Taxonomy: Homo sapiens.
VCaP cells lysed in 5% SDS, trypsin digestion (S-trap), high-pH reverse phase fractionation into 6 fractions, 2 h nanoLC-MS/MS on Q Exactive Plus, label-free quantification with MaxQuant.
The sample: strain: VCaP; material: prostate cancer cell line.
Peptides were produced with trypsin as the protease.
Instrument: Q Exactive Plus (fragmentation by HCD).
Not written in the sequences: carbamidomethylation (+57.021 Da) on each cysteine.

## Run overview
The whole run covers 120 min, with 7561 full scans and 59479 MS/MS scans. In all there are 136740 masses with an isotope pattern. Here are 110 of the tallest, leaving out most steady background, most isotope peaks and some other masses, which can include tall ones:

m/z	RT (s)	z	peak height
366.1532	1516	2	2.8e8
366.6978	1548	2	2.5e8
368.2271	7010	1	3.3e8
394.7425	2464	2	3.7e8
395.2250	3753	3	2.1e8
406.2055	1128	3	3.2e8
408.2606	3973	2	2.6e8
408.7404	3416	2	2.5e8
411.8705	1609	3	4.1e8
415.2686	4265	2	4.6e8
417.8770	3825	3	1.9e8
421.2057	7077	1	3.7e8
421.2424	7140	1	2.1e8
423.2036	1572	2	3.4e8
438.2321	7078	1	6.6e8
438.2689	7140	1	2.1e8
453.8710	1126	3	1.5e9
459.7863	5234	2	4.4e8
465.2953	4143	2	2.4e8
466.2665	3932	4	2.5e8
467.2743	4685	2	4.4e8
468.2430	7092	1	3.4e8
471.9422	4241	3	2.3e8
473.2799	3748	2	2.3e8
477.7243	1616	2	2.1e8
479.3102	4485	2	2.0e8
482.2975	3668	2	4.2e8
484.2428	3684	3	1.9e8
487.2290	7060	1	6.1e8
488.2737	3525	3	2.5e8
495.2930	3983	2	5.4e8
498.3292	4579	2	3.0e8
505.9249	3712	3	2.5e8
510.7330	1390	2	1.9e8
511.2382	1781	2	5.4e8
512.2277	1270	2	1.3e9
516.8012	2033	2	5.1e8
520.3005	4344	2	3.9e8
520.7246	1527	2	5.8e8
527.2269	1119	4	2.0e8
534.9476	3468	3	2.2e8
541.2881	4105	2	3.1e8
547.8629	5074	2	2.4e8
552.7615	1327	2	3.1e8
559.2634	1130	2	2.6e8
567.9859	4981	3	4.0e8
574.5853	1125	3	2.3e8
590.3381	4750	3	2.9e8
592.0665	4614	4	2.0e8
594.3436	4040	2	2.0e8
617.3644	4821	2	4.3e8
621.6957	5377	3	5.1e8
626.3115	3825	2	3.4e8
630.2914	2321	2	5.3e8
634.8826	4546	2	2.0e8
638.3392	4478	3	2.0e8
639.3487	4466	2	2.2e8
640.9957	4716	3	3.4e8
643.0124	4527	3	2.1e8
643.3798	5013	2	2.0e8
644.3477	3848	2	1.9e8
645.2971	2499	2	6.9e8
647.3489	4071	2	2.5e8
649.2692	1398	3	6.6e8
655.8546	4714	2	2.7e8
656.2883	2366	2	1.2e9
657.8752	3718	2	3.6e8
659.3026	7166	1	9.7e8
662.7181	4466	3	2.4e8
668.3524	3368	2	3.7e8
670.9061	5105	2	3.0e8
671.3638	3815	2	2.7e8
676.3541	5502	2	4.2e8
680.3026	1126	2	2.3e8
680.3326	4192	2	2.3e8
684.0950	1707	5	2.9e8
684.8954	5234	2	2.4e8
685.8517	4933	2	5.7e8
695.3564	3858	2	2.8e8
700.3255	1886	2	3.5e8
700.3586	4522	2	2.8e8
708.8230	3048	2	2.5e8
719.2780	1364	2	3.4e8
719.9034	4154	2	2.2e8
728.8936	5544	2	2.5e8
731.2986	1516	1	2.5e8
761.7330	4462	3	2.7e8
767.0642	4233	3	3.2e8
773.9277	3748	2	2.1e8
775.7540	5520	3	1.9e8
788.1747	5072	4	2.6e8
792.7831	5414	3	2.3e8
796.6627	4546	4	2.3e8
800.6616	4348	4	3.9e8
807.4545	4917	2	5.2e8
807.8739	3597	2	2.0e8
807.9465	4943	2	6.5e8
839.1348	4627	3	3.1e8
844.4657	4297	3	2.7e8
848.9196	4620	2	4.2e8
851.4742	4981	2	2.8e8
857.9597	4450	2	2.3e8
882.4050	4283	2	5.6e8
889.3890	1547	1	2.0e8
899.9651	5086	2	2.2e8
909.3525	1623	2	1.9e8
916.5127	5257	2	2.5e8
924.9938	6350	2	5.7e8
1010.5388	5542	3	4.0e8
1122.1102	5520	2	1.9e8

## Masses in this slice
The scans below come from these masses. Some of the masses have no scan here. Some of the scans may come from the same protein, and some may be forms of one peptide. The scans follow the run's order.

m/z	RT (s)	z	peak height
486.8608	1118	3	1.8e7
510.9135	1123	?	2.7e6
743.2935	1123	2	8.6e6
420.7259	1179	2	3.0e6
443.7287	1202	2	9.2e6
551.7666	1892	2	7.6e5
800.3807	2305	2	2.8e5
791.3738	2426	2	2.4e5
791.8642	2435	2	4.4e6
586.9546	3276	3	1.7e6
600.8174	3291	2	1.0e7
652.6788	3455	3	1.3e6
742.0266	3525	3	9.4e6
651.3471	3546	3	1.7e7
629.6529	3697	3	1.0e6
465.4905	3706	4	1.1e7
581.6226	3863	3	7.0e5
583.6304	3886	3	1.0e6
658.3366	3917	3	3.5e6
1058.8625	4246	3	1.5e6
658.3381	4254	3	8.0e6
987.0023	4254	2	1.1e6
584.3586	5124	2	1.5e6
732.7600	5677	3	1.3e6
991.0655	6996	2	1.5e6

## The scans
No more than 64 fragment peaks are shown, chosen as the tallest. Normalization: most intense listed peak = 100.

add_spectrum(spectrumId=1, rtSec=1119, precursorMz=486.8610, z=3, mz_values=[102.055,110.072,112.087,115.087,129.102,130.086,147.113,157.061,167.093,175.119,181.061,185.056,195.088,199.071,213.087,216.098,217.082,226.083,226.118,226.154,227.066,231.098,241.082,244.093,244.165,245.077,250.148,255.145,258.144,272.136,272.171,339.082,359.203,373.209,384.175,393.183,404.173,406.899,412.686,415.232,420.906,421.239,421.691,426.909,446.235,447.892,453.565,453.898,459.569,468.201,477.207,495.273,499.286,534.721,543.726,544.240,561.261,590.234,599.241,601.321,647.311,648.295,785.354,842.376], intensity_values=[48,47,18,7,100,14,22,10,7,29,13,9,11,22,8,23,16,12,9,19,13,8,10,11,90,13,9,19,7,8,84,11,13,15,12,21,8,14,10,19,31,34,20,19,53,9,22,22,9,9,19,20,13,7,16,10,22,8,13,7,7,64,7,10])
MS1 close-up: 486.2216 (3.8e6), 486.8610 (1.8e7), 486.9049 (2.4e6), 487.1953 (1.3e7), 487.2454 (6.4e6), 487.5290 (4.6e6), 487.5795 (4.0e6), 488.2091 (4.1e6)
Peptide matches:
1. NEEDEGHSN[+0.9840]SSPR (almost certain, 99%)
Protein: Heterogeneous nuclear ribonucleoprotein D0 (HNRNPD, Q14103)
Labelled peaks: 102.055 (imm(E)); 110.072 (imm(H)); 112.087 (imm(R-NH3)); 167.093 (internal GH-CO); 175.119 (y1); 195.088 (internal GH); 216.098 (a2); 217.082 (internal ED-CO); 226.083 (b2-H2O); 227.066 (b2-NH3); 244.093 (b2); 245.077 (internal ED); 255.145 (y2-NH3); 272.171 (y2); 359.203 (y3); 384.175 (y7-H2O 2+); 393.183 (y7 2+); 412.686 (y8-H2O 2+); 421.691 (y8 2+); 446.235 (y4); 477.207 (y9-H2O 2+); 534.721 (y10-H2O 2+); 543.726 (y10 2+); 544.240 (y5-NH3); 561.261 (y5); 599.241 (y11-H2O 2+); 648.295 (y6); 785.354 (y7); 842.376 (y8)

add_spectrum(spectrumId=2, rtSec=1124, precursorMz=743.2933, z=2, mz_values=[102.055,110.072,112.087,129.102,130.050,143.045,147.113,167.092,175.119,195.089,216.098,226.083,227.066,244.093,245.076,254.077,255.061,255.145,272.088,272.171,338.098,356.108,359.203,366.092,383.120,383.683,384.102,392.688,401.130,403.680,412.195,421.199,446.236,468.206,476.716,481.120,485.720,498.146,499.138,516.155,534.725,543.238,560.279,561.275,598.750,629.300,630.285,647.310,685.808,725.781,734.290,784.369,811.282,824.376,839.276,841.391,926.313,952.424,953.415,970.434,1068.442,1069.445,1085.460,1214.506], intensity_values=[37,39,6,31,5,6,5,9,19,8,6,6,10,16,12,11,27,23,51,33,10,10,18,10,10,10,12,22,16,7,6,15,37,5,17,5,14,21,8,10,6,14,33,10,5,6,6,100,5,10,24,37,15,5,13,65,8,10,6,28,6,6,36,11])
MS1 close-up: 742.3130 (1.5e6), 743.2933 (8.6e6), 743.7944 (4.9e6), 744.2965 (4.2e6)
Compared with scan 1, this peptide measures about 27.01 Da heavier. The peaks in common include scan 1's y1, y2, y3 and y4.
Peptide matches:
1. [+27.9949]-NEEDEGHSNSSPR (more likely than not, 75%)
Protein: Heterogeneous nuclear ribonucleoprotein D0 (HNRNPD, Q14103), if the peptide is right
Labelled peaks: 102.055 (imm(E)); 110.072 (imm(H)); 112.087 (imm(R-NH3)); 143.045 (b1); 167.092 (internal GH-CO); 175.119 (y1); 195.089 (internal GH); 227.066 (internal ED-H2O); 244.093 (a2); 245.076 (internal ED); 254.077 (b2-H2O); 255.061 (b2-NH3); 255.145 (y2-NH3); 272.088 (b2); 272.171 (y2); 359.203 (y3); 383.120 (b3-H2O); 383.683 (y7-H2O 2+); 384.102 (b3-NH3); 392.688 (y7 2+); 401.130 (b3); 412.195 (y8-H2O 2+); 421.199 (y8 2+); 446.236 (y4); 476.716 (y9-H2O 2+); 485.720 (y9 2+); 498.146 (b4-H2O); 516.155 (b4); 534.725 (y10-NH3 2+); 543.238 (y10 2+); 560.279 (y5); 598.750 (y11-H2O 2+); 629.300 (y6-H2O); 630.285 (y6-NH3); 647.310 (y6); 734.290 (precursor-H2O 2+); 784.369 (y7); 811.282 (a7); 839.276 (b7); 841.391 (y8); 926.313 (b8); 952.424 (y9-H2O); 953.415 (y9-NH3); 970.434 (y9); 1068.442 (y10-NH3); 1069.445 (y10-NH3 isotope); 1085.460 (y10); 1214.506 (y11)

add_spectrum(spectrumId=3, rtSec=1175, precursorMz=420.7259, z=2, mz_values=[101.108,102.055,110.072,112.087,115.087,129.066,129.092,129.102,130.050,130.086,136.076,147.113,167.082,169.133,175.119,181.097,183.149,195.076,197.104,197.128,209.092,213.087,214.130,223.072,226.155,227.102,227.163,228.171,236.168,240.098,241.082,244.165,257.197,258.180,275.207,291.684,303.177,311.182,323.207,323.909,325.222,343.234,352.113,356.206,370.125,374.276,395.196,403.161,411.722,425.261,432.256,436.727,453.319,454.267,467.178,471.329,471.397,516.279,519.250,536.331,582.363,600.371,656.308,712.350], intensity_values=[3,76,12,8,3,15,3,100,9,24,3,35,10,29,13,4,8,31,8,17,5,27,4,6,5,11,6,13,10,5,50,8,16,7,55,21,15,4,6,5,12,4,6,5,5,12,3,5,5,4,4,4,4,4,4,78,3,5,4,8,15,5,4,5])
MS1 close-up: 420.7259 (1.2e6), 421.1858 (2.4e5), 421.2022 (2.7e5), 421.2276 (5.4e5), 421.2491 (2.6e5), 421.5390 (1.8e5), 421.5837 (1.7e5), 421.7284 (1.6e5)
Peptide matches:
1. EE[-18.0106]EPVKK (about even, 60%)
2. EEE[-18.0106]PVKK (less likely, 15%)
3. E[-18.0106]EEPVKK (less likely, 10%)
Protein: Heterogeneous nuclear ribonucleoprotein D0 (HNRNPD, Q14103) (or a close relative)
Labelled peaks for the leading candidate: 101.108 (imm(K)); 102.055 (a1); 129.102 (y1-H2O); 130.086 (y1-NH3); 147.113 (y1); 169.133 (internal PV-CO); 197.128 (internal PV); 209.092 (internal EP-H2O); 213.087 (a2); 223.072 (b2-H2O); 227.102 (internal EP); 228.171 (internal VK); 236.168 (y4 2+); 241.082 (b2); 257.197 (y2-H2O); 258.180 (y2-NH3); 275.207 (y2); 291.684 (y5-H2O 2+); 325.222 (internal PVK); 352.113 (b3-H2O); 356.206 (y6 2+); 370.125 (b3); 374.276 (y3); 411.722 (precursor-H2O 2+); 453.319 (y4-H2O); 454.267 (internal EPVK); 467.178 (b4); 471.329 (y4); 582.363 (y5-H2O); 600.371 (y5)

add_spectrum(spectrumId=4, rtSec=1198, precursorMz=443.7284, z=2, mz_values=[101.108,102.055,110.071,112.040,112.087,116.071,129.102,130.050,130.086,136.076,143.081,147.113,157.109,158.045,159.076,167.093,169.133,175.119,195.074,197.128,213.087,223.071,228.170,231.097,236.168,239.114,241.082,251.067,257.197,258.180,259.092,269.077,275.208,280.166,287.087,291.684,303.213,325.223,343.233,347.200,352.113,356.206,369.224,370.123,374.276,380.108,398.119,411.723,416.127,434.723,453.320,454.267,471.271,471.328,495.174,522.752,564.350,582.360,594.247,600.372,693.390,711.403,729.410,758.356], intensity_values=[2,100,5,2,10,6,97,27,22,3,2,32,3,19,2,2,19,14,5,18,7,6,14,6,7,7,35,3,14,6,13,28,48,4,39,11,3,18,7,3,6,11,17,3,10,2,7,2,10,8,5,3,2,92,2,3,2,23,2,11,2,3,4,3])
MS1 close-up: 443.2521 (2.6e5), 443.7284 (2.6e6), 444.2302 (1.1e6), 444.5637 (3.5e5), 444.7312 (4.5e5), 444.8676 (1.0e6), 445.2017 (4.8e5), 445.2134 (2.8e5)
Peptide matches:
1. [+27.9949]-EEEPVKK (highly likely, 85%)
Protein: Heterogeneous nuclear ribonucleoprotein D0 (HNRNPD, Q14103) (or a close relative)
Labelled peaks: 101.108 (imm(K)); 102.055 (imm(E)); 129.102 (y1-H2O); 130.050 (a1); 130.086 (y1-NH3); 147.113 (y1); 158.045 (b1); 169.133 (internal PV-CO); 197.128 (internal PV); 228.170 (internal VK); 236.168 (y4 2+); 257.197 (y2-H2O); 258.180 (y2-NH3); 259.092 (a2); 269.077 (b2-H2O); 275.208 (y2); 287.087 (b2); 291.684 (y5-H2O 2+); 325.223 (internal PVK); 356.206 (y6-H2O 2+); 374.276 (y3); 398.119 (b3-H2O); 416.127 (b3); 434.723 (precursor-H2O 2+); 453.320 (y4-H2O); 454.267 (internal EPVK); 471.328 (y4); 495.174 (b4-H2O); 582.360 (y5-H2O); 600.372 (y5); 711.403 (y6-H2O); 729.410 (y6)

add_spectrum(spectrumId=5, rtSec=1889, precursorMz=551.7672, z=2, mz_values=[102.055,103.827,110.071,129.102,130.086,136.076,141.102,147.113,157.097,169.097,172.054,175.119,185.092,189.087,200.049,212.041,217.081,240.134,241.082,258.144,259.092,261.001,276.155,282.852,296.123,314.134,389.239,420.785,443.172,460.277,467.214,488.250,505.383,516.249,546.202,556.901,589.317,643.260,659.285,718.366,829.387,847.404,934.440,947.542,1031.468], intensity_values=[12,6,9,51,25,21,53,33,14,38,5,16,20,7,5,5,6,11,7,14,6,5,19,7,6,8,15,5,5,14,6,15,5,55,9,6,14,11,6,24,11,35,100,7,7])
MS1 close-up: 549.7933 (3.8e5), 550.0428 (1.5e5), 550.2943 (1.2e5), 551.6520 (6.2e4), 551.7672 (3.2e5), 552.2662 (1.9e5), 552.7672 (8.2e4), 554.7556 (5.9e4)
Peptide matches:
1. APSEEEALEK (almost certain, 99%)
Protein: Probable ATP-dependent RNA helicase DHX34 (DHX34, Q14147)
Labelled peaks: 102.055 (imm(E)); 129.102 (y1-H2O); 130.086 (y1-NH3); 141.102 (a2); 147.113 (y1); 157.097 (internal PS-CO); 169.097 (b2); 185.092 (internal PS); 189.087 (internal SE-CO); 217.081 (internal SE); 241.082 (internal EE-H2O); 258.144 (y2-H2O); 259.092 (internal EE); 276.155 (y2); 296.123 (internal PSE-H2O); 314.134 (internal PSE); 389.239 (y3); 460.277 (y4); 516.249 (y9 2+); 589.317 (y5); 643.260 (b6); 718.366 (y6); 829.387 (y7-H2O); 847.404 (y7); 934.440 (y8)

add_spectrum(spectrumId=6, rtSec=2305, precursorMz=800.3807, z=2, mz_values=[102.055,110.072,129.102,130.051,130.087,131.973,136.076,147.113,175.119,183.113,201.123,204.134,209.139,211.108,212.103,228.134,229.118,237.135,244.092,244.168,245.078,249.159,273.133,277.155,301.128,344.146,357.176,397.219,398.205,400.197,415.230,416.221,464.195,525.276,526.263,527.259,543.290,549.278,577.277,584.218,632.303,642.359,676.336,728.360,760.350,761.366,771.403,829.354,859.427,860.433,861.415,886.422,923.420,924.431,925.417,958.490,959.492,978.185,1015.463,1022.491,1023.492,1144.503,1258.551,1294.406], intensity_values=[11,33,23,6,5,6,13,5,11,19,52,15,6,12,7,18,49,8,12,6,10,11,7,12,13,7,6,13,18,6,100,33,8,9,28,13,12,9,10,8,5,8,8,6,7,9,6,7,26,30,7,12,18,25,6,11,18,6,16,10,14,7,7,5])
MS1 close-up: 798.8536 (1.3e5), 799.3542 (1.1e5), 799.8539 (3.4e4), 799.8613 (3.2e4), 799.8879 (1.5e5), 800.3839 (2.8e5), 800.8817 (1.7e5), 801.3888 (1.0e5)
Peptide matches:
1. EVLNEEDEVQPNGK (almost certain, 99%)
Protein: Fatty acid CoA ligase Acsl3 (ACSL3, O95573)
Labelled peaks: 102.055 (a1); 129.102 (y1-H2O); 130.087 (y1-NH3); 147.113 (y1); 201.123 (a2); 204.134 (y2); 211.108 (b2-H2O); 212.103 (internal PN); 228.134 (internal LN); 229.118 (b2); 244.092 (internal NE); 245.078 (internal ED); 344.146 (internal DEV); 357.176 (internal LNE); 397.219 (y4-H2O); 398.205 (y4-NH3); 415.230 (y4); 526.263 (y5-NH3); 543.290 (y5); 642.359 (y6); 771.403 (y7); 829.354 (b7); 886.422 (y8); 1015.463 (y9); 1144.503 (y10); 1258.551 (y11)

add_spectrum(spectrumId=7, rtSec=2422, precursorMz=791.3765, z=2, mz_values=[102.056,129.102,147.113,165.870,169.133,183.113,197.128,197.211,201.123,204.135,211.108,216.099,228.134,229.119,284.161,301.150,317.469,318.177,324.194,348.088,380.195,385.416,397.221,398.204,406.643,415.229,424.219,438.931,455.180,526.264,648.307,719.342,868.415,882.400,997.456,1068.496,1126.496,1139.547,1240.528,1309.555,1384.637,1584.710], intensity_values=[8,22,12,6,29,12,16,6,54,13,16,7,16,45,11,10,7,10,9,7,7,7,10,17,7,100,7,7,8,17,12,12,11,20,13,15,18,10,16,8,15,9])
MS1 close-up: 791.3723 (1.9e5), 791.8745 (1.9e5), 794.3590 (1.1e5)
Against scan 6, this peptide measures about 18.01 Da lighter. The peaks in common include scan 6's b2, y1, y2 and y4. Shifted by that mass: scan 6's y8 to 868.415, y9 to 997.456, y10 to 1126.496, y11 to 1240.528.
Peptide matches:
1. EVLNEED[-18.0106]EVQPNGK (more likely than not, 70%)
2. EVLNEEDE[-18.0106]VQPNGK (less likely, 15%)
Protein: Fatty acid CoA ligase Acsl3 (ACSL3, O95573)
Labelled peaks for the leading candidate: 102.056 (a1); 129.102 (y1-H2O); 147.113 (y1); 201.123 (a2); 204.135 (y2); 211.108 (b2-H2O); 228.134 (internal LN); 229.119 (b2); 301.150 (y3-NH3); 318.177 (y3); 324.194 (b3-H2O); 397.221 (y4-H2O); 398.204 (y4-NH3); 415.229 (y4); 455.180 (internal ED[-18.0106]EV); 526.264 (y5-NH3); 868.415 (y8); 997.456 (y9); 1126.496 (y10); 1240.528 (y11)

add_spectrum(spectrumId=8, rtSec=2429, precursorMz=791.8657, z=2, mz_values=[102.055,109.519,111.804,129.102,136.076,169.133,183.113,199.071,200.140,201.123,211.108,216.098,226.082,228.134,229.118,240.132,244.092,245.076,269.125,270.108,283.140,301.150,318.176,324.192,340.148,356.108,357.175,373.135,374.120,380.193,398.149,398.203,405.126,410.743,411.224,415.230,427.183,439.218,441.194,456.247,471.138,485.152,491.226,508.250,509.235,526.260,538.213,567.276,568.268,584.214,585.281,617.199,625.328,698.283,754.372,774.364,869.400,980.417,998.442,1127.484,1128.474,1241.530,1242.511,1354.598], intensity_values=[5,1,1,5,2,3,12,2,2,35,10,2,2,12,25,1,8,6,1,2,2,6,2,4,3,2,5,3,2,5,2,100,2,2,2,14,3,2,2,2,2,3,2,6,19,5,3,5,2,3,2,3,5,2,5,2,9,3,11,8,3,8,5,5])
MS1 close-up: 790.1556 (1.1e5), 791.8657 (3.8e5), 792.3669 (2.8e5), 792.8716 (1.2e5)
Peptide matches: unidentified

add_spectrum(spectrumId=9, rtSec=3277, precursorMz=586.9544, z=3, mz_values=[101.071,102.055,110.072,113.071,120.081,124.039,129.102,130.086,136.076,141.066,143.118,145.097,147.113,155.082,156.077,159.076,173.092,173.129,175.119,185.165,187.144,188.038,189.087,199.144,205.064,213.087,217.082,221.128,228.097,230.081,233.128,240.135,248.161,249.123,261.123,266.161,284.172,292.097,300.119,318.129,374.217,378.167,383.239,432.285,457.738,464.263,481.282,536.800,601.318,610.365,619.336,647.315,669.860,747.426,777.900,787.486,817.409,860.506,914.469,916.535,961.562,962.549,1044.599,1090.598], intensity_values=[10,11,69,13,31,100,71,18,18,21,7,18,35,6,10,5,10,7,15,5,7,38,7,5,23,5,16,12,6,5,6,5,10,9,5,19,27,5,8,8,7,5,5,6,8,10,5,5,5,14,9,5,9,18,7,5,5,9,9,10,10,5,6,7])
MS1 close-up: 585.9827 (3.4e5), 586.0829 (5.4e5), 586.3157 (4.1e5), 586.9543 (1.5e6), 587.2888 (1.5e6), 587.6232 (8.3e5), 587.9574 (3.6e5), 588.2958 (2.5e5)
Peptide matches:
1. GM[+15.9949]SETFETLHNLVHK (almost certain, 99%)
Protein: Protein canopy homolog 3 (CNPY3, Q9BT09)
Labelled peaks: 102.055 (imm(E)); 110.072 (imm(H)); 120.081 (imm(F)); 129.102 (y1-H2O); 130.086 (y1-NH3); 141.066 (b2-CH4SO); 147.113 (y1); 205.064 (b2); 228.097 (b3-CH4SO); 266.161 (y2-H2O); 284.172 (y2); 292.097 (b3); 300.119 (internal SET-H2O); 318.129 (internal SET); 374.217 (y6 2+); 378.167 (internal ETF); 383.239 (y3); 464.263 (internal HNLV); 481.282 (y8 2+); 536.800 (y9-H2O 2+); 610.365 (y5); 619.336 (y10 2+); 669.860 (y11 2+); 747.426 (y6); 777.900 (y13 2+); 860.506 (y7); 961.562 (y8); 1090.598 (y9)

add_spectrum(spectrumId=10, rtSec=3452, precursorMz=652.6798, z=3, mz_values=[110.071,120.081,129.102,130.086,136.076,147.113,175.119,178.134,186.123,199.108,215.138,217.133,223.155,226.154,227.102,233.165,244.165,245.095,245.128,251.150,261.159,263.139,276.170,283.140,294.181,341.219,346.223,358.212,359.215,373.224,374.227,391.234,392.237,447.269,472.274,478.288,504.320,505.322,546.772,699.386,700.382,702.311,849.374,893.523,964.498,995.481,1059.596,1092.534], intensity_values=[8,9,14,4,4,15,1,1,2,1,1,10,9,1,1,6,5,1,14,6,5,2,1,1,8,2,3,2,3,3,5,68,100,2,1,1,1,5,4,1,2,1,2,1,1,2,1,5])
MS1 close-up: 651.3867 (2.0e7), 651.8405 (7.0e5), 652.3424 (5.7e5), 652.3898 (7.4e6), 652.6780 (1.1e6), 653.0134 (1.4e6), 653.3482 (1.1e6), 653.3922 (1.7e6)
Peptide matches:
1. HIITVDGKPPTW[+3.9949]SEFPK (less likely, 35%)
Protein: Fatty acid CoA ligase Acsl3 (ACSL3, O95573), if the peptide is right
Labelled peaks: 110.071 (imm(H)); 120.081 (imm(F)); 129.102 (y1-H2O); 130.086 (y1-NH3); 147.113 (y1); 186.123 (internal GK); 199.108 (internal PT); 215.138 (internal IT); 217.133 (internal FP-CO); 223.155 (a2); 226.154 (y2-H2O); 244.165 (y2); 245.128 (internal FP); 251.150 (b2); 346.223 (b3-H2O); 373.224 (y3-H2O); 391.234 (y3); 447.269 (b4-H2O); 472.274 (b9-H2O 2+); 546.772 (y9 2+); 702.311 (internal PPTW[+3.9949]SE); 995.481 (y8); 1092.534 (y9)

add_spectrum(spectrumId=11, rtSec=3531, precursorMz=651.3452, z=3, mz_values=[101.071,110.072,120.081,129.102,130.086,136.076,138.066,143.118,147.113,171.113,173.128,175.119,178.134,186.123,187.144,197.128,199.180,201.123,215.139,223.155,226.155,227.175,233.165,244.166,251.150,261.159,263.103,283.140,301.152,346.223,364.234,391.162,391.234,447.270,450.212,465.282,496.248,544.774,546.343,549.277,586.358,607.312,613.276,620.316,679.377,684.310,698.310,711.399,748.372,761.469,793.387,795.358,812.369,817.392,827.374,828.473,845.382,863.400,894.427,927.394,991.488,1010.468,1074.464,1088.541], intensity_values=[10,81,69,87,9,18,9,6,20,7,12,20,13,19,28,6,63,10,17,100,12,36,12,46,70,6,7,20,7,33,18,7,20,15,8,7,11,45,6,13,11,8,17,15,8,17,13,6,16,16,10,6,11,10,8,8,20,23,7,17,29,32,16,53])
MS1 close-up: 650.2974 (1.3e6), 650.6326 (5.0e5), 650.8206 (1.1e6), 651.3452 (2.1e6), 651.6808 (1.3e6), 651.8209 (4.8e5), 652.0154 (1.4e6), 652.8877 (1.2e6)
Peptide matches:
1. HIITVDGKPPTWSEFPK (almost certain, 99%)
Protein: Fatty acid CoA ligase Acsl3 (ACSL3, O95573)
Labelled peaks: 110.072 (imm(H)); 120.081 (imm(F)); 129.102 (y1-H2O); 130.086 (y1-NH3); 147.113 (y1); 173.128 (internal TV-CO); 186.123 (internal GK); 187.144 (internal IT-CO); 197.128 (internal IT-H2O); 199.180 (internal II-CO); 201.123 (internal TV); 215.139 (internal IT); 223.155 (a2); 226.155 (y2-H2O); 227.175 (internal II); 244.166 (y2); 251.150 (b2); 301.152 (internal DGK); 346.223 (b3-H2O); 364.234 (b3); 391.234 (y3); 447.270 (b4-H2O); 465.282 (b4); 496.248 (y8 2+); 544.774 (y9 2+); 546.343 (b5-H2O); 607.312 (y5); 679.377 (b6); 698.310 (internal PPTWSE); 793.387 (y6); 991.488 (y8); 1088.541 (y9)

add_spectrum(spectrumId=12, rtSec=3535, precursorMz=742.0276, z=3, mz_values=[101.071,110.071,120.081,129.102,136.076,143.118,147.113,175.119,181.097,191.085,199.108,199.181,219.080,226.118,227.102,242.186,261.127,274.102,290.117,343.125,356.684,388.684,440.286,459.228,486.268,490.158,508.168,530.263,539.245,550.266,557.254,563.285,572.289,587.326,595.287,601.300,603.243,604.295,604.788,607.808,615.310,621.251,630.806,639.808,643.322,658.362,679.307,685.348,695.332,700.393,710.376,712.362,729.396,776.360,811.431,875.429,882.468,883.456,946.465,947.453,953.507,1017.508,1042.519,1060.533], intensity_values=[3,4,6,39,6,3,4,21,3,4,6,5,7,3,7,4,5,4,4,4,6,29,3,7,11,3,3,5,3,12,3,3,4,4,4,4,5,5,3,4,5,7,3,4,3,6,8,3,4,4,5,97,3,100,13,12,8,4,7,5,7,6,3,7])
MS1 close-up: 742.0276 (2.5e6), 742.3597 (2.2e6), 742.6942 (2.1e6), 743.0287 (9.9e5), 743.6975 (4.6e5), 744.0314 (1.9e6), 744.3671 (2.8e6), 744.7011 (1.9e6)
Peptide matches:
1. GDTSMLKPTLM[+31.9898]AAVPEIM[+15.9949]DR (less likely, 30%)
2. GDTSM[+31.9898]LKPTLMAAVPEIM[+15.9949]DR (less likely, 10%)
Protein: Fatty acid CoA ligase Acsl3 (ACSL3, O95573), if the peptide is right
Labelled peaks for the leading candidate: 175.119 (y1); 274.102 (b3); 343.125 (b4-H2O); 356.684 (y6-CH4SO 2+); 388.684 (y6 2+); 440.286 (internal LKPT); 486.268 (y4-CH4SO); 550.266 (y4); 595.287 (b11-H2O 2+); 615.310 (y5-CH4SO); 630.806 (b12-H2O 2+); 639.808 (b12 2+); 679.307 (y5); 712.362 (y6-CH4SO); 776.360 (y6); 811.431 (y7-CH4SO); 875.429 (y7); 882.468 (y8-CH4SO); 946.465 (y8); 953.507 (y9-CH4SO); 1017.508 (y9)

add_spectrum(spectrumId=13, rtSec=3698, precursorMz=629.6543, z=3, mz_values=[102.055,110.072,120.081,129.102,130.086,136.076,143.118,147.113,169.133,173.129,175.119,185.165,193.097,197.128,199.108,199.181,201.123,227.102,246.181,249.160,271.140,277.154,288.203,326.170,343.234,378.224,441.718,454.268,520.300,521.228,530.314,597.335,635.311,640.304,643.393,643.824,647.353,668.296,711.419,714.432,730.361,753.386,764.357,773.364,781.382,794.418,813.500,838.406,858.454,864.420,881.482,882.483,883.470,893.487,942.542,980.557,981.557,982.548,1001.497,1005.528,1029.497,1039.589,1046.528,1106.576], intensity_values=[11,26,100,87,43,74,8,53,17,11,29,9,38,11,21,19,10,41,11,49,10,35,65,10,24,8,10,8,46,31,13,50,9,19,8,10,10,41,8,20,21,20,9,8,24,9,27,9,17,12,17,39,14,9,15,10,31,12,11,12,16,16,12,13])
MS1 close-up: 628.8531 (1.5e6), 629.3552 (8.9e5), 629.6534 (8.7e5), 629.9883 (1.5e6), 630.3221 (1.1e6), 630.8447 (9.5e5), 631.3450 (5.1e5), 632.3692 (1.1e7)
Peptide matches:
1. RGFCFITFKEEEPVK (almost certain, 99%)
Protein: Heterogeneous nuclear ribonucleoprotein D0 (HNRNPD, Q14103)
Labelled peaks: 102.055 (imm(E)); 120.081 (imm(F)); 129.102 (y1-H2O); 130.086 (y1-NH3); 147.113 (y1); 246.181 (y2); 326.170 (internal EPV); 343.234 (y3); 441.718 (b7 2+); 454.268 (y4-H2O); 521.228 (b4); 635.311 (b10-NH3 2+); 640.304 (a5); 643.824 (b10 2+); 668.296 (b5); 730.361 (y6); 753.386 (a6); 764.357 (b6-NH3); 781.382 (b6); 858.454 (y7); 864.420 (b7-H2O); 1001.497 (a8); 1005.528 (y8); 1029.497 (b8); 1106.576 (y9)

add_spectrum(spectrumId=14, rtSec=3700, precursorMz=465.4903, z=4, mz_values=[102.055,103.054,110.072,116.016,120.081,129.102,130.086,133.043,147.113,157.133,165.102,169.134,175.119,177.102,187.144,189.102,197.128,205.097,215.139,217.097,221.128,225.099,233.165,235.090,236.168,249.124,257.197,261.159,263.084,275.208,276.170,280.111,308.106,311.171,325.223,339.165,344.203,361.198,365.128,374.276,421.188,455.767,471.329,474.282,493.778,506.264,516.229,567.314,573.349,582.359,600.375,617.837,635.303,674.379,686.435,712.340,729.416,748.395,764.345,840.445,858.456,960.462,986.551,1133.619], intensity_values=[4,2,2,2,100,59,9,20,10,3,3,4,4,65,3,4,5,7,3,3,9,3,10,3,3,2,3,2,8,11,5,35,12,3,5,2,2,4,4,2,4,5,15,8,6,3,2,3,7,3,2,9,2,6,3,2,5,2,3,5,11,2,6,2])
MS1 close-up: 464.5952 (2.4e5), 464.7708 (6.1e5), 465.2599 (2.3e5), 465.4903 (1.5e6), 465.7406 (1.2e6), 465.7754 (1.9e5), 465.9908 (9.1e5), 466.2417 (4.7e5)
Against scan 4, this peptide measures about 972.49 Da heavier. Recurring here: that scan's y1, y2, y3, y4, y4 2+, y5 and y6.
Peptide matches:
1. GFCFITFKEEEPVKK (almost certain, 99%)
Protein: Heterogeneous nuclear ribonucleoprotein D0 (HNRNPD, Q14103)
Labelled peaks: 102.055 (imm(E)); 120.081 (imm(F)); 129.102 (y1-H2O); 130.086 (y1-NH3); 133.043 (imm(C(cam))); 147.113 (y1); 169.134 (internal PV-CO); 177.102 (a2); 187.144 (internal IT-CO); 197.128 (internal PV); 205.097 (b2); 215.139 (internal IT); 221.128 (internal TF-CO); 233.165 (internal FI-CO); 236.168 (y4 2+); 249.124 (internal TF); 257.197 (y2-H2O); 261.159 (internal FI); 275.208 (y2); 276.170 (internal FK); 280.111 (internal FC-CO); 308.106 (internal FC); 325.223 (internal PVK); 365.128 (b3); 374.276 (y3); 421.188 (internal CFI); 471.329 (y4); 493.778 (y8 2+); 506.264 (internal TFKE); 516.229 (internal KEEE); 567.314 (y9 2+); 582.359 (y5-H2O); 600.375 (y5); 617.837 (y10 2+); 674.379 (y11 2+); 729.416 (y6); 840.445 (y7-H2O); 858.456 (y7); 986.551 (y8); 1133.619 (y9)

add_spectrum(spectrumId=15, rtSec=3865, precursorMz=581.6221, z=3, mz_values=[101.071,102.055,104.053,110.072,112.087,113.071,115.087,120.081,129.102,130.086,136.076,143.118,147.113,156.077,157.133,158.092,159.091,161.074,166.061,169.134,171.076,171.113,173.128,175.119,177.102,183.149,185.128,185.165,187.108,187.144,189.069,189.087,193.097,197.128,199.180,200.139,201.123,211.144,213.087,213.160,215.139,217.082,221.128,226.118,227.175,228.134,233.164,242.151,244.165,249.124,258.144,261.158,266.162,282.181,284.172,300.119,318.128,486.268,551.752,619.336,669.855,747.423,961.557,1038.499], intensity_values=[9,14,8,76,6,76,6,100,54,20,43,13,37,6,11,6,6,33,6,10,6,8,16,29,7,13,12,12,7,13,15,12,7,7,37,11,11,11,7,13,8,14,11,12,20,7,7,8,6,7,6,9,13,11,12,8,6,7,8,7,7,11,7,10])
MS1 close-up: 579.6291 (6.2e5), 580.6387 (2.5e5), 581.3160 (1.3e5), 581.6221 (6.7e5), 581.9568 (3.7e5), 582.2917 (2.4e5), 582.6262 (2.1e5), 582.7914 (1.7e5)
Compared with scan 9, the neutral mass is about 16.00 Da lighter. Recurring here: scan 9's y1, y2, y6, y8, y10 2+ and y11 2+. Moved by the same mass: that scan's b2 to 189.069.
Peptide matches:
1. GMSETFETLHNLVHK (almost certain, 99%)
Protein: Protein canopy homolog 3 (CNPY3, Q9BT09)
Labelled peaks: 102.055 (imm(E)); 104.053 (imm(M)); 110.072 (imm(H)); 120.081 (imm(F)); 129.102 (y1-H2O); 130.086 (y1-NH3); 147.113 (y1); 161.074 (a2); 189.069 (b2); 266.162 (y2-H2O); 284.172 (y2); 300.119 (internal SET-H2O); 318.128 (internal SET); 619.336 (y10 2+); 669.855 (y11 2+); 747.423 (y6); 961.557 (y8)

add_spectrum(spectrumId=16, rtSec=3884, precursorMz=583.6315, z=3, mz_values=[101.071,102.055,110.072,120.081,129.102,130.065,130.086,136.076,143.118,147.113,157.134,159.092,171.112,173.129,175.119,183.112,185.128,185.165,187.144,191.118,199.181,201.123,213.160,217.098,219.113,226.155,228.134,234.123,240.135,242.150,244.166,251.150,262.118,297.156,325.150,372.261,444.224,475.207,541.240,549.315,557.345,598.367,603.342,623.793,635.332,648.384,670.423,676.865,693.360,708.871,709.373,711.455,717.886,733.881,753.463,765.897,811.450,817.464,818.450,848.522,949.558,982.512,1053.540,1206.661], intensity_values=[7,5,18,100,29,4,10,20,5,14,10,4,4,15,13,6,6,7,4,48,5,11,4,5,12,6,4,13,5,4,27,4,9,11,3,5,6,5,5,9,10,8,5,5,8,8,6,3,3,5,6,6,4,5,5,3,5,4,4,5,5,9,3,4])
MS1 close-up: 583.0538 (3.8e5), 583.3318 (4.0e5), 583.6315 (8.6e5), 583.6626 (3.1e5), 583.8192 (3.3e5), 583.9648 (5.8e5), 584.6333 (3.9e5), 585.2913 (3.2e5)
Peptide matches:
1. AFNFGN[-17.0265]GLQM[+15.9949]LGQKPK (about even, 55%)
2. AFNFGNGLQ[-17.0265]M[+15.9949]LGQKPK (less likely, 15%)
Protein: Fatty acid CoA ligase Acsl3 (ACSL3, O95573), if the peptide is right
Labelled peaks for the leading candidate: 101.071 (imm(Q)); 120.081 (imm(F)); 129.102 (y1-H2O); 130.086 (y1-NH3); 143.118 (internal GL-CO); 147.113 (y1); 171.112 (internal GL); 191.118 (a2); 219.113 (b2); 226.155 (y2-H2O); 234.123 (internal FN-CO); 242.150 (y4-NH3 2+); 244.166 (y2); 262.118 (internal FN); 325.150 (internal GN[-17.0265]GL); 372.261 (y3); 557.345 (y5); 635.332 (y12 2+); 670.423 (y6); 708.871 (y13 2+); 709.373 (y13 2+ isotope); 753.463 (y7-CH4SO); 765.897 (y14 2+); 817.464 (y7)

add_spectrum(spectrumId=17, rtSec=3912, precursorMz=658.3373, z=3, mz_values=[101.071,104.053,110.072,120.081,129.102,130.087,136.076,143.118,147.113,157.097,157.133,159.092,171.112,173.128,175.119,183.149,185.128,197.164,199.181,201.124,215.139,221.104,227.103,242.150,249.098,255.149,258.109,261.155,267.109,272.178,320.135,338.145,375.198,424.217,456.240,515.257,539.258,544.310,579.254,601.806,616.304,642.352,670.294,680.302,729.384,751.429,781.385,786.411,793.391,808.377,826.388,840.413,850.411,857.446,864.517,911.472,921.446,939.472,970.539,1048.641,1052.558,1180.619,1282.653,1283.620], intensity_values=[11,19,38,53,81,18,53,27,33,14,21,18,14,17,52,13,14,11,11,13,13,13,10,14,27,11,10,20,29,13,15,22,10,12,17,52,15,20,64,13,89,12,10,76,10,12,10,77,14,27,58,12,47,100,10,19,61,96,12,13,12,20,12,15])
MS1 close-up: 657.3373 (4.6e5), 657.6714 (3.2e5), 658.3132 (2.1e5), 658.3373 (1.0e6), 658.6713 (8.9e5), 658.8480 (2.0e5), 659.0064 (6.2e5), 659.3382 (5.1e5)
Peptide matches:
1. GVMISHSNIIAGITGM[+15.9949]AER (almost certain, 99%)
Protein: Fatty acid CoA ligase Acsl3 (ACSL3, O95573)
Labelled peaks: 104.053 (imm(M)); 110.072 (imm(H)); 129.102 (a2); 157.097 (b2); 175.119 (y1); 242.150 (internal IAG); 375.198 (y3); 515.257 (y5-CH4SO); 579.254 (y5); 616.304 (y6-CH4SO); 680.302 (y6); 729.384 (y7-CH4SO); 786.411 (y8-CH4SO); 793.391 (y7); 808.377 (b8-H2O); 826.388 (b8); 850.411 (y8); 857.446 (y9-CH4SO); 911.472 (a9); 921.446 (y9); 939.472 (b9); 1052.558 (b10); 1180.619 (b12)

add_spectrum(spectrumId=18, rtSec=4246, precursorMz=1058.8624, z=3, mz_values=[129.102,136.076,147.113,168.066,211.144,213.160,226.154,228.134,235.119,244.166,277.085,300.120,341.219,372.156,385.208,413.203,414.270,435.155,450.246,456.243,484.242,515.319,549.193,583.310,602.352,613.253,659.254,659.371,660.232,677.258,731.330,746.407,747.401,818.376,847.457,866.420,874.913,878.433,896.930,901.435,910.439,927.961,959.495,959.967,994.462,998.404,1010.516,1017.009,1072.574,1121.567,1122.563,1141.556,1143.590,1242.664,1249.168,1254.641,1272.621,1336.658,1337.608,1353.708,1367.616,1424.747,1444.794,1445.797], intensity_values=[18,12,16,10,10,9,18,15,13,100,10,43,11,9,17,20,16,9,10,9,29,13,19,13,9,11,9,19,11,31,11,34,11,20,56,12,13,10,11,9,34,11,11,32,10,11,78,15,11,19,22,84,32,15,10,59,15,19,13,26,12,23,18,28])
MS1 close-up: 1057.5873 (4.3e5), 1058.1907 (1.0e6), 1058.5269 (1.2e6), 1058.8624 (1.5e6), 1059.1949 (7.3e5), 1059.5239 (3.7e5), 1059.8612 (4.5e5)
Peptide matches:
1. ASM[+15.9949]ENQPHSKPLPSDIAVIMYTSGSTGLPK isolated at M+2 (almost certain, 99%)
Protein: Fatty acid CoA ligase Acsl3 (ACSL3, O95573)
Labelled peaks: 129.102 (y1-H2O); 136.076 (imm(Y)); 147.113 (y1); 211.144 (internal PL); 213.160 (internal VI); 226.154 (y2-H2O); 235.119 (internal PH); 244.166 (y2); 277.085 (internal M[+15.9949]E); 300.120 (internal PSD); 413.203 (internal LPSD); 414.270 (y4); 435.155 (b4); 450.246 (internal PHSK); 484.242 (internal PSDIA); 515.319 (y5); 549.193 (b5); 583.310 (internal PSDIAV); 602.352 (y6); 659.371 (y7); 660.232 (b6-NH3); 677.258 (b6); 746.407 (y8); 818.376 (b15 2+); 847.457 (y9); 874.913 (b16 2+); 901.435 (b17-H2O 2+); 910.439 (b17 2+); 959.967 (b18 2+); 998.404 (b9); 1010.516 (y10); 1141.556 (y11); 1254.641 (y12); 1353.708 (y13); 1424.747 (y14)

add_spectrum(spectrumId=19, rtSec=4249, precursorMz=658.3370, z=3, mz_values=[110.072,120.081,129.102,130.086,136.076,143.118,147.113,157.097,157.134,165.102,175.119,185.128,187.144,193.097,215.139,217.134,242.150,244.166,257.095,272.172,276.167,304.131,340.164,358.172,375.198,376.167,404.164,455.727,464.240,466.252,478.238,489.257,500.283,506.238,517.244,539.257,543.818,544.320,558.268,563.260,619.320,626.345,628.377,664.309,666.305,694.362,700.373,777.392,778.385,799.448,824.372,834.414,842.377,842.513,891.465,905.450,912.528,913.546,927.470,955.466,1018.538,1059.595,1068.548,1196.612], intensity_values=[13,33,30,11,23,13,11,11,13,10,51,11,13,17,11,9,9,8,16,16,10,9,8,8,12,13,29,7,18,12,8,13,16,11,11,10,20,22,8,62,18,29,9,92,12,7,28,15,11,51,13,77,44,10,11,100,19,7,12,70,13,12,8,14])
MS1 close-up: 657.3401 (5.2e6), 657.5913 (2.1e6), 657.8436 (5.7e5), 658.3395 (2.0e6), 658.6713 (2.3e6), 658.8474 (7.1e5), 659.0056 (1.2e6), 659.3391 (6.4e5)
Same precursor as scan 17, but 6 min later. A modification may sit on another residue here, which would move the fragments between the two sites. Recurring here: that scan's b2, y1 and y3.
Peptide matches:
1. GVM[+15.9949]ISHSNIIAGITGMAER (almost certain, 99%)
Protein: Fatty acid CoA ligase Acsl3 (ACSL3, O95573)
Labelled peaks: 110.072 (imm(H)); 129.102 (a2); 157.097 (b2); 157.134 (internal IA-CO); 175.119 (y1); 185.128 (internal IA); 187.144 (internal IT-CO); 215.139 (internal IT); 242.150 (internal IAG); 304.131 (b3); 358.172 (y3-NH3); 375.198 (y3); 478.238 (b9 2+); 506.238 (y4); 563.260 (y5); 664.309 (y6); 777.392 (y7); 778.385 (b8-CH4SO); 824.372 (b8-H2O); 834.414 (y8); 842.377 (b8); 891.465 (b9-CH4SO); 905.450 (y9); 927.470 (a9); 955.466 (b9); 1018.538 (y10); 1068.548 (b10); 1196.612 (b12)

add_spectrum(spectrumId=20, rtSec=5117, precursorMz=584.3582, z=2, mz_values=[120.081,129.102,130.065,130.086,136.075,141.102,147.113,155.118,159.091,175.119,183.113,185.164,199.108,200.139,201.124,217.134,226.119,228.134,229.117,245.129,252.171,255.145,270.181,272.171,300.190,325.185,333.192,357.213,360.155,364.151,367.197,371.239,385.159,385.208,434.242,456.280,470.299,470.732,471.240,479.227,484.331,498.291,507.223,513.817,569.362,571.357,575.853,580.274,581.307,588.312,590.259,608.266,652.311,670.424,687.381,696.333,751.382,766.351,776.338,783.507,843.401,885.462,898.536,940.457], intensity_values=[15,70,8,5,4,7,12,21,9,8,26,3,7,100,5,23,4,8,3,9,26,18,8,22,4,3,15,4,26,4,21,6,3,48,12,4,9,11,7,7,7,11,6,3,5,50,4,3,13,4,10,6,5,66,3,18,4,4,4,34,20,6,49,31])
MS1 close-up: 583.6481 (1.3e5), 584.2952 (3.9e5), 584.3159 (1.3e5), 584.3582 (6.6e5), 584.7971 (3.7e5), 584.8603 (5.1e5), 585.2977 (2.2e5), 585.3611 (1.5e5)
Peptide matches:
1. [+27.9949]-LKDIVSLVPR (highly likely, 90%)
Protein: Fatty acid CoA ligase Acsl3 (ACSL3, O95573)
Labelled peaks: 175.119 (y1); 252.171 (b2-H2O); 255.145 (y2-NH3); 270.181 (b2); 272.171 (y2); 300.190 (internal IVS); 357.213 (a3); 367.197 (b3-H2O); 371.239 (y3); 385.208 (b3); 456.280 (internal KDIV); 470.299 (a4); 498.291 (b4); 513.817 (y9 2+); 571.357 (y5); 670.424 (y6); 783.507 (y7); 898.536 (y8)

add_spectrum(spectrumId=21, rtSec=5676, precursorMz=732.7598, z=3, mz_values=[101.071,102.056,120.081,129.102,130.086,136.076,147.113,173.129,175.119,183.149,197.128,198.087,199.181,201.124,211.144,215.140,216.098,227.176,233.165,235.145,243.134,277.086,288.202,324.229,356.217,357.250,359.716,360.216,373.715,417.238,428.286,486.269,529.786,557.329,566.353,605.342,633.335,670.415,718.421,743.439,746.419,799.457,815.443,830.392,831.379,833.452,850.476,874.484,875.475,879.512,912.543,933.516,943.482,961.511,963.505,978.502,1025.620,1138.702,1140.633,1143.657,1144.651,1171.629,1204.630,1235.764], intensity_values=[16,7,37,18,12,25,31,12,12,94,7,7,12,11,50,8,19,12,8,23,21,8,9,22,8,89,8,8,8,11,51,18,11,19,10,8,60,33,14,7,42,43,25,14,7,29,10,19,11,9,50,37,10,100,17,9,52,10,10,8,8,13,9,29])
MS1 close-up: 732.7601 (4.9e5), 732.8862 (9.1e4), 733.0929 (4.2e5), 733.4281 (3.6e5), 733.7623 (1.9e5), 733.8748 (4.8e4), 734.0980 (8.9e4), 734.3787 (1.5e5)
Peptide matches:
1. SREIFLSQPILLELEAPLK (almost certain, 99%)
Protein: Serine/threonine-protein phosphatase PP1-alpha catalytic subunit (PPP1CA, P62136) (or a close relative)
Labelled peaks: 101.071 (imm(Q)); 102.056 (imm(E)); 120.081 (imm(F)); 129.102 (y1-H2O); 130.086 (y1-NH3); 147.113 (y1); 173.129 (internal LS-CO); 183.149 (internal PI-CO); 198.087 (internal SQ-H2O); 199.181 (internal IL-CO); 201.124 (internal LS); 211.144 (internal PI); 215.140 (internal EI-CO); 216.098 (internal SQ); 227.176 (internal IL); 243.134 (internal EI); 324.229 (internal PIL); 356.217 (internal LLE); 357.250 (y3); 373.715 (b6 2+); 428.286 (y4); 486.269 (b4); 529.786 (b9 2+); 557.329 (y5); 566.353 (internal PILLE); 605.342 (a5); 633.335 (b5); 670.415 (y6); 718.421 (a6); 746.419 (b6); 799.457 (y7); 815.443 (b7-H2O); 833.452 (b7); 912.543 (y8); 933.516 (a8); 961.511 (b8); 1025.620 (y9); 1138.702 (y10); 1235.764 (y11)

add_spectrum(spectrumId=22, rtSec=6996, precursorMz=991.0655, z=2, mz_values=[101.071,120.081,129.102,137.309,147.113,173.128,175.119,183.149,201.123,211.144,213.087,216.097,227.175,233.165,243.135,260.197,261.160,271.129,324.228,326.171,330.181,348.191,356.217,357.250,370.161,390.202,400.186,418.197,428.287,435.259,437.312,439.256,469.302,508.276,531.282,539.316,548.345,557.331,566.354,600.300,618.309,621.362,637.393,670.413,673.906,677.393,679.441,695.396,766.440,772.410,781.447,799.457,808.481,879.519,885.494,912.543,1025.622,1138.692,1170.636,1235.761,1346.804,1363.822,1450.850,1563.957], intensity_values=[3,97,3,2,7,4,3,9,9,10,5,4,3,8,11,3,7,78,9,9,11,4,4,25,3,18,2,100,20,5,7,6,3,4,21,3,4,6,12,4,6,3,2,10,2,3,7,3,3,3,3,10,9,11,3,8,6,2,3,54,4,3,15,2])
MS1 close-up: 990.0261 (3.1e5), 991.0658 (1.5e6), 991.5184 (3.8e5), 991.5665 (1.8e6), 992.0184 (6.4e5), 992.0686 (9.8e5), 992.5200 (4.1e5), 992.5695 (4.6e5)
Relative to scan 21, the neutral mass is about 215.14 Da lighter. Recurring here: scan 21's y3, y4, y5, y6, y7, y8, y9 and y11. Shifted by that mass: scan 21's b4 to 271.129 (b2 here), b5 to 418.197 (b3 here), b6 to 531.282 (b4 here), b7 to 618.309 (b5 here).
Peptide matches:
1. [+27.9949]-EIFLSQPILLELEAPLK (highly likely, 90%)
Protein: Serine/threonine-protein phosphatase PP1-alpha catalytic subunit (PPP1CA, P62136) (or a close relative)
Labelled peaks: 101.071 (imm(Q)); 120.081 (imm(F)); 129.102 (y1-H2O); 147.113 (y1); 173.128 (internal LS-CO); 183.149 (internal PI-CO); 201.123 (internal LS); 211.144 (internal PI); 216.097 (internal SQ); 227.175 (internal IL); 233.165 (internal IF-CO); 243.135 (a2); 260.197 (y2); 261.160 (internal IF); 271.129 (b2); 324.228 (internal PIL); 330.181 (internal FLS-H2O); 348.191 (internal FLS); 356.217 (internal LLE); 357.250 (y3); 390.202 (a3); 400.186 (b3-H2O); 418.197 (b3); 428.287 (y4); 437.312 (internal PILL); 469.302 (internal ILLE); 531.282 (b4); 539.316 (y5-H2O); 557.331 (y5); 566.354 (internal PILLE); 600.300 (b5-H2O); 618.309 (b5); 670.413 (y6); 673.906 (y12-NH3 2+); 679.441 (internal PILLEL); 781.447 (y7-H2O); 799.457 (y7); 912.543 (y8); 1025.622 (y9); 1235.761 (y11); 1346.804 (y12-NH3); 1363.822 (y12); 1450.850 (y13)

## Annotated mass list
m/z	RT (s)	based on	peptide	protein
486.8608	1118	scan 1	NEEDEGHSN[+0.9840]SSPR	HNRNPD
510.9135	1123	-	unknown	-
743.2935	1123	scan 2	[+27.9949]-NEEDEGHSNSSPR (uncertain)	HNRNPD, if the peptide is right
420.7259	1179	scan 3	EE[-18.0106]EPVKK (site uncertain)	HNRNPD (or a close relative)
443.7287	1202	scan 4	[+27.9949]-EEEPVKK	HNRNPD (or a close relative)
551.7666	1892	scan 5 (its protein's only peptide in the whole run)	APSEEEALEK	DHX34 (rests on one peptide)
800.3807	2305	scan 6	EVLNEEDEVQPNGK	ACSL3
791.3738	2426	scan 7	EVLNEED[-18.0106]EVQPNGK (site uncertain)	ACSL3
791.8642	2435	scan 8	unknown	-
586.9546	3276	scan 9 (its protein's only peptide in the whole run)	GM[+15.9949]SETFETLHNLVHK	CNPY3 (rests on one peptide)
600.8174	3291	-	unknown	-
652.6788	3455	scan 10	HIITVDGKPPTW[+3.9949]SEFPK (only a guess)	ACSL3, if the peptide is right
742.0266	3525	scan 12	GDTSMLKPTLM[+31.9898]AAVPEIM[+15.9949]DR (only a guess)	ACSL3, if the peptide is right
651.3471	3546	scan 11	HIITVDGKPPTWSEFPK	ACSL3
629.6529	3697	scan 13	RGFCFITFKEEEPVK	HNRNPD
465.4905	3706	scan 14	GFCFITFKEEEPVKK	HNRNPD
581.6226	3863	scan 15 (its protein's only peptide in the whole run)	GMSETFETLHNLVHK	CNPY3 (rests on one peptide)
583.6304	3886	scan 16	AFNFGN[-17.0265]GLQM[+15.9949]LGQKPK (uncertain)	ACSL3, if the peptide is right
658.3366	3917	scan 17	GVMISHSNIIAGITGM[+15.9949]AER	ACSL3
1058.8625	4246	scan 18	ASM[+15.9949]ENQPHSKPLPSDIAVIMYTSGSTGLPK isolated at M+2	ACSL3
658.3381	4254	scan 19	GVM[+15.9949]ISHSNIIAGITGMAER	ACSL3
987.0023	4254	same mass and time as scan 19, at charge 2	GVM[+15.9949]ISHSNIIAGITGMAER	ACSL3
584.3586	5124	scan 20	[+27.9949]-LKDIVSLVPR	ACSL3
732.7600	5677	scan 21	SREIFLSQPILLELEAPLK	PPP1CA (or a close relative)
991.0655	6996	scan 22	[+27.9949]-EIFLSQPILLELEAPLK	PPP1CA (or a close relative)

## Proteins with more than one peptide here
- Scans 1, 3, 4, 13 and 14: 4 peptides of Heterogeneous nuclear ribonucleoprotein D0 (HNRNPD, Q14103). These scans cover residues 73-85 and 223-238 of its 355 residues. 1 of the peptides could also come from a close relative. Scan 2 may belong here too.
- Scans 6, 7, 11, 17, 18, 19 and 20: 5 peptides of Fatty acid CoA ligase Acsl3 (ACSL3, O95573). These scans cover residues 109-122, 221-230, 233-249 and 266-314 of its 720 residues. Scans 10, 12 and 16 may belong here too.
- Scans 21 and 22: 2 peptides of Serine/threonine-protein phosphatase PP1-alpha catalytic subunit (PPP1CA, P62136). These scans cover residues 42-60 of its 330 residues. Each could also come from a close relative.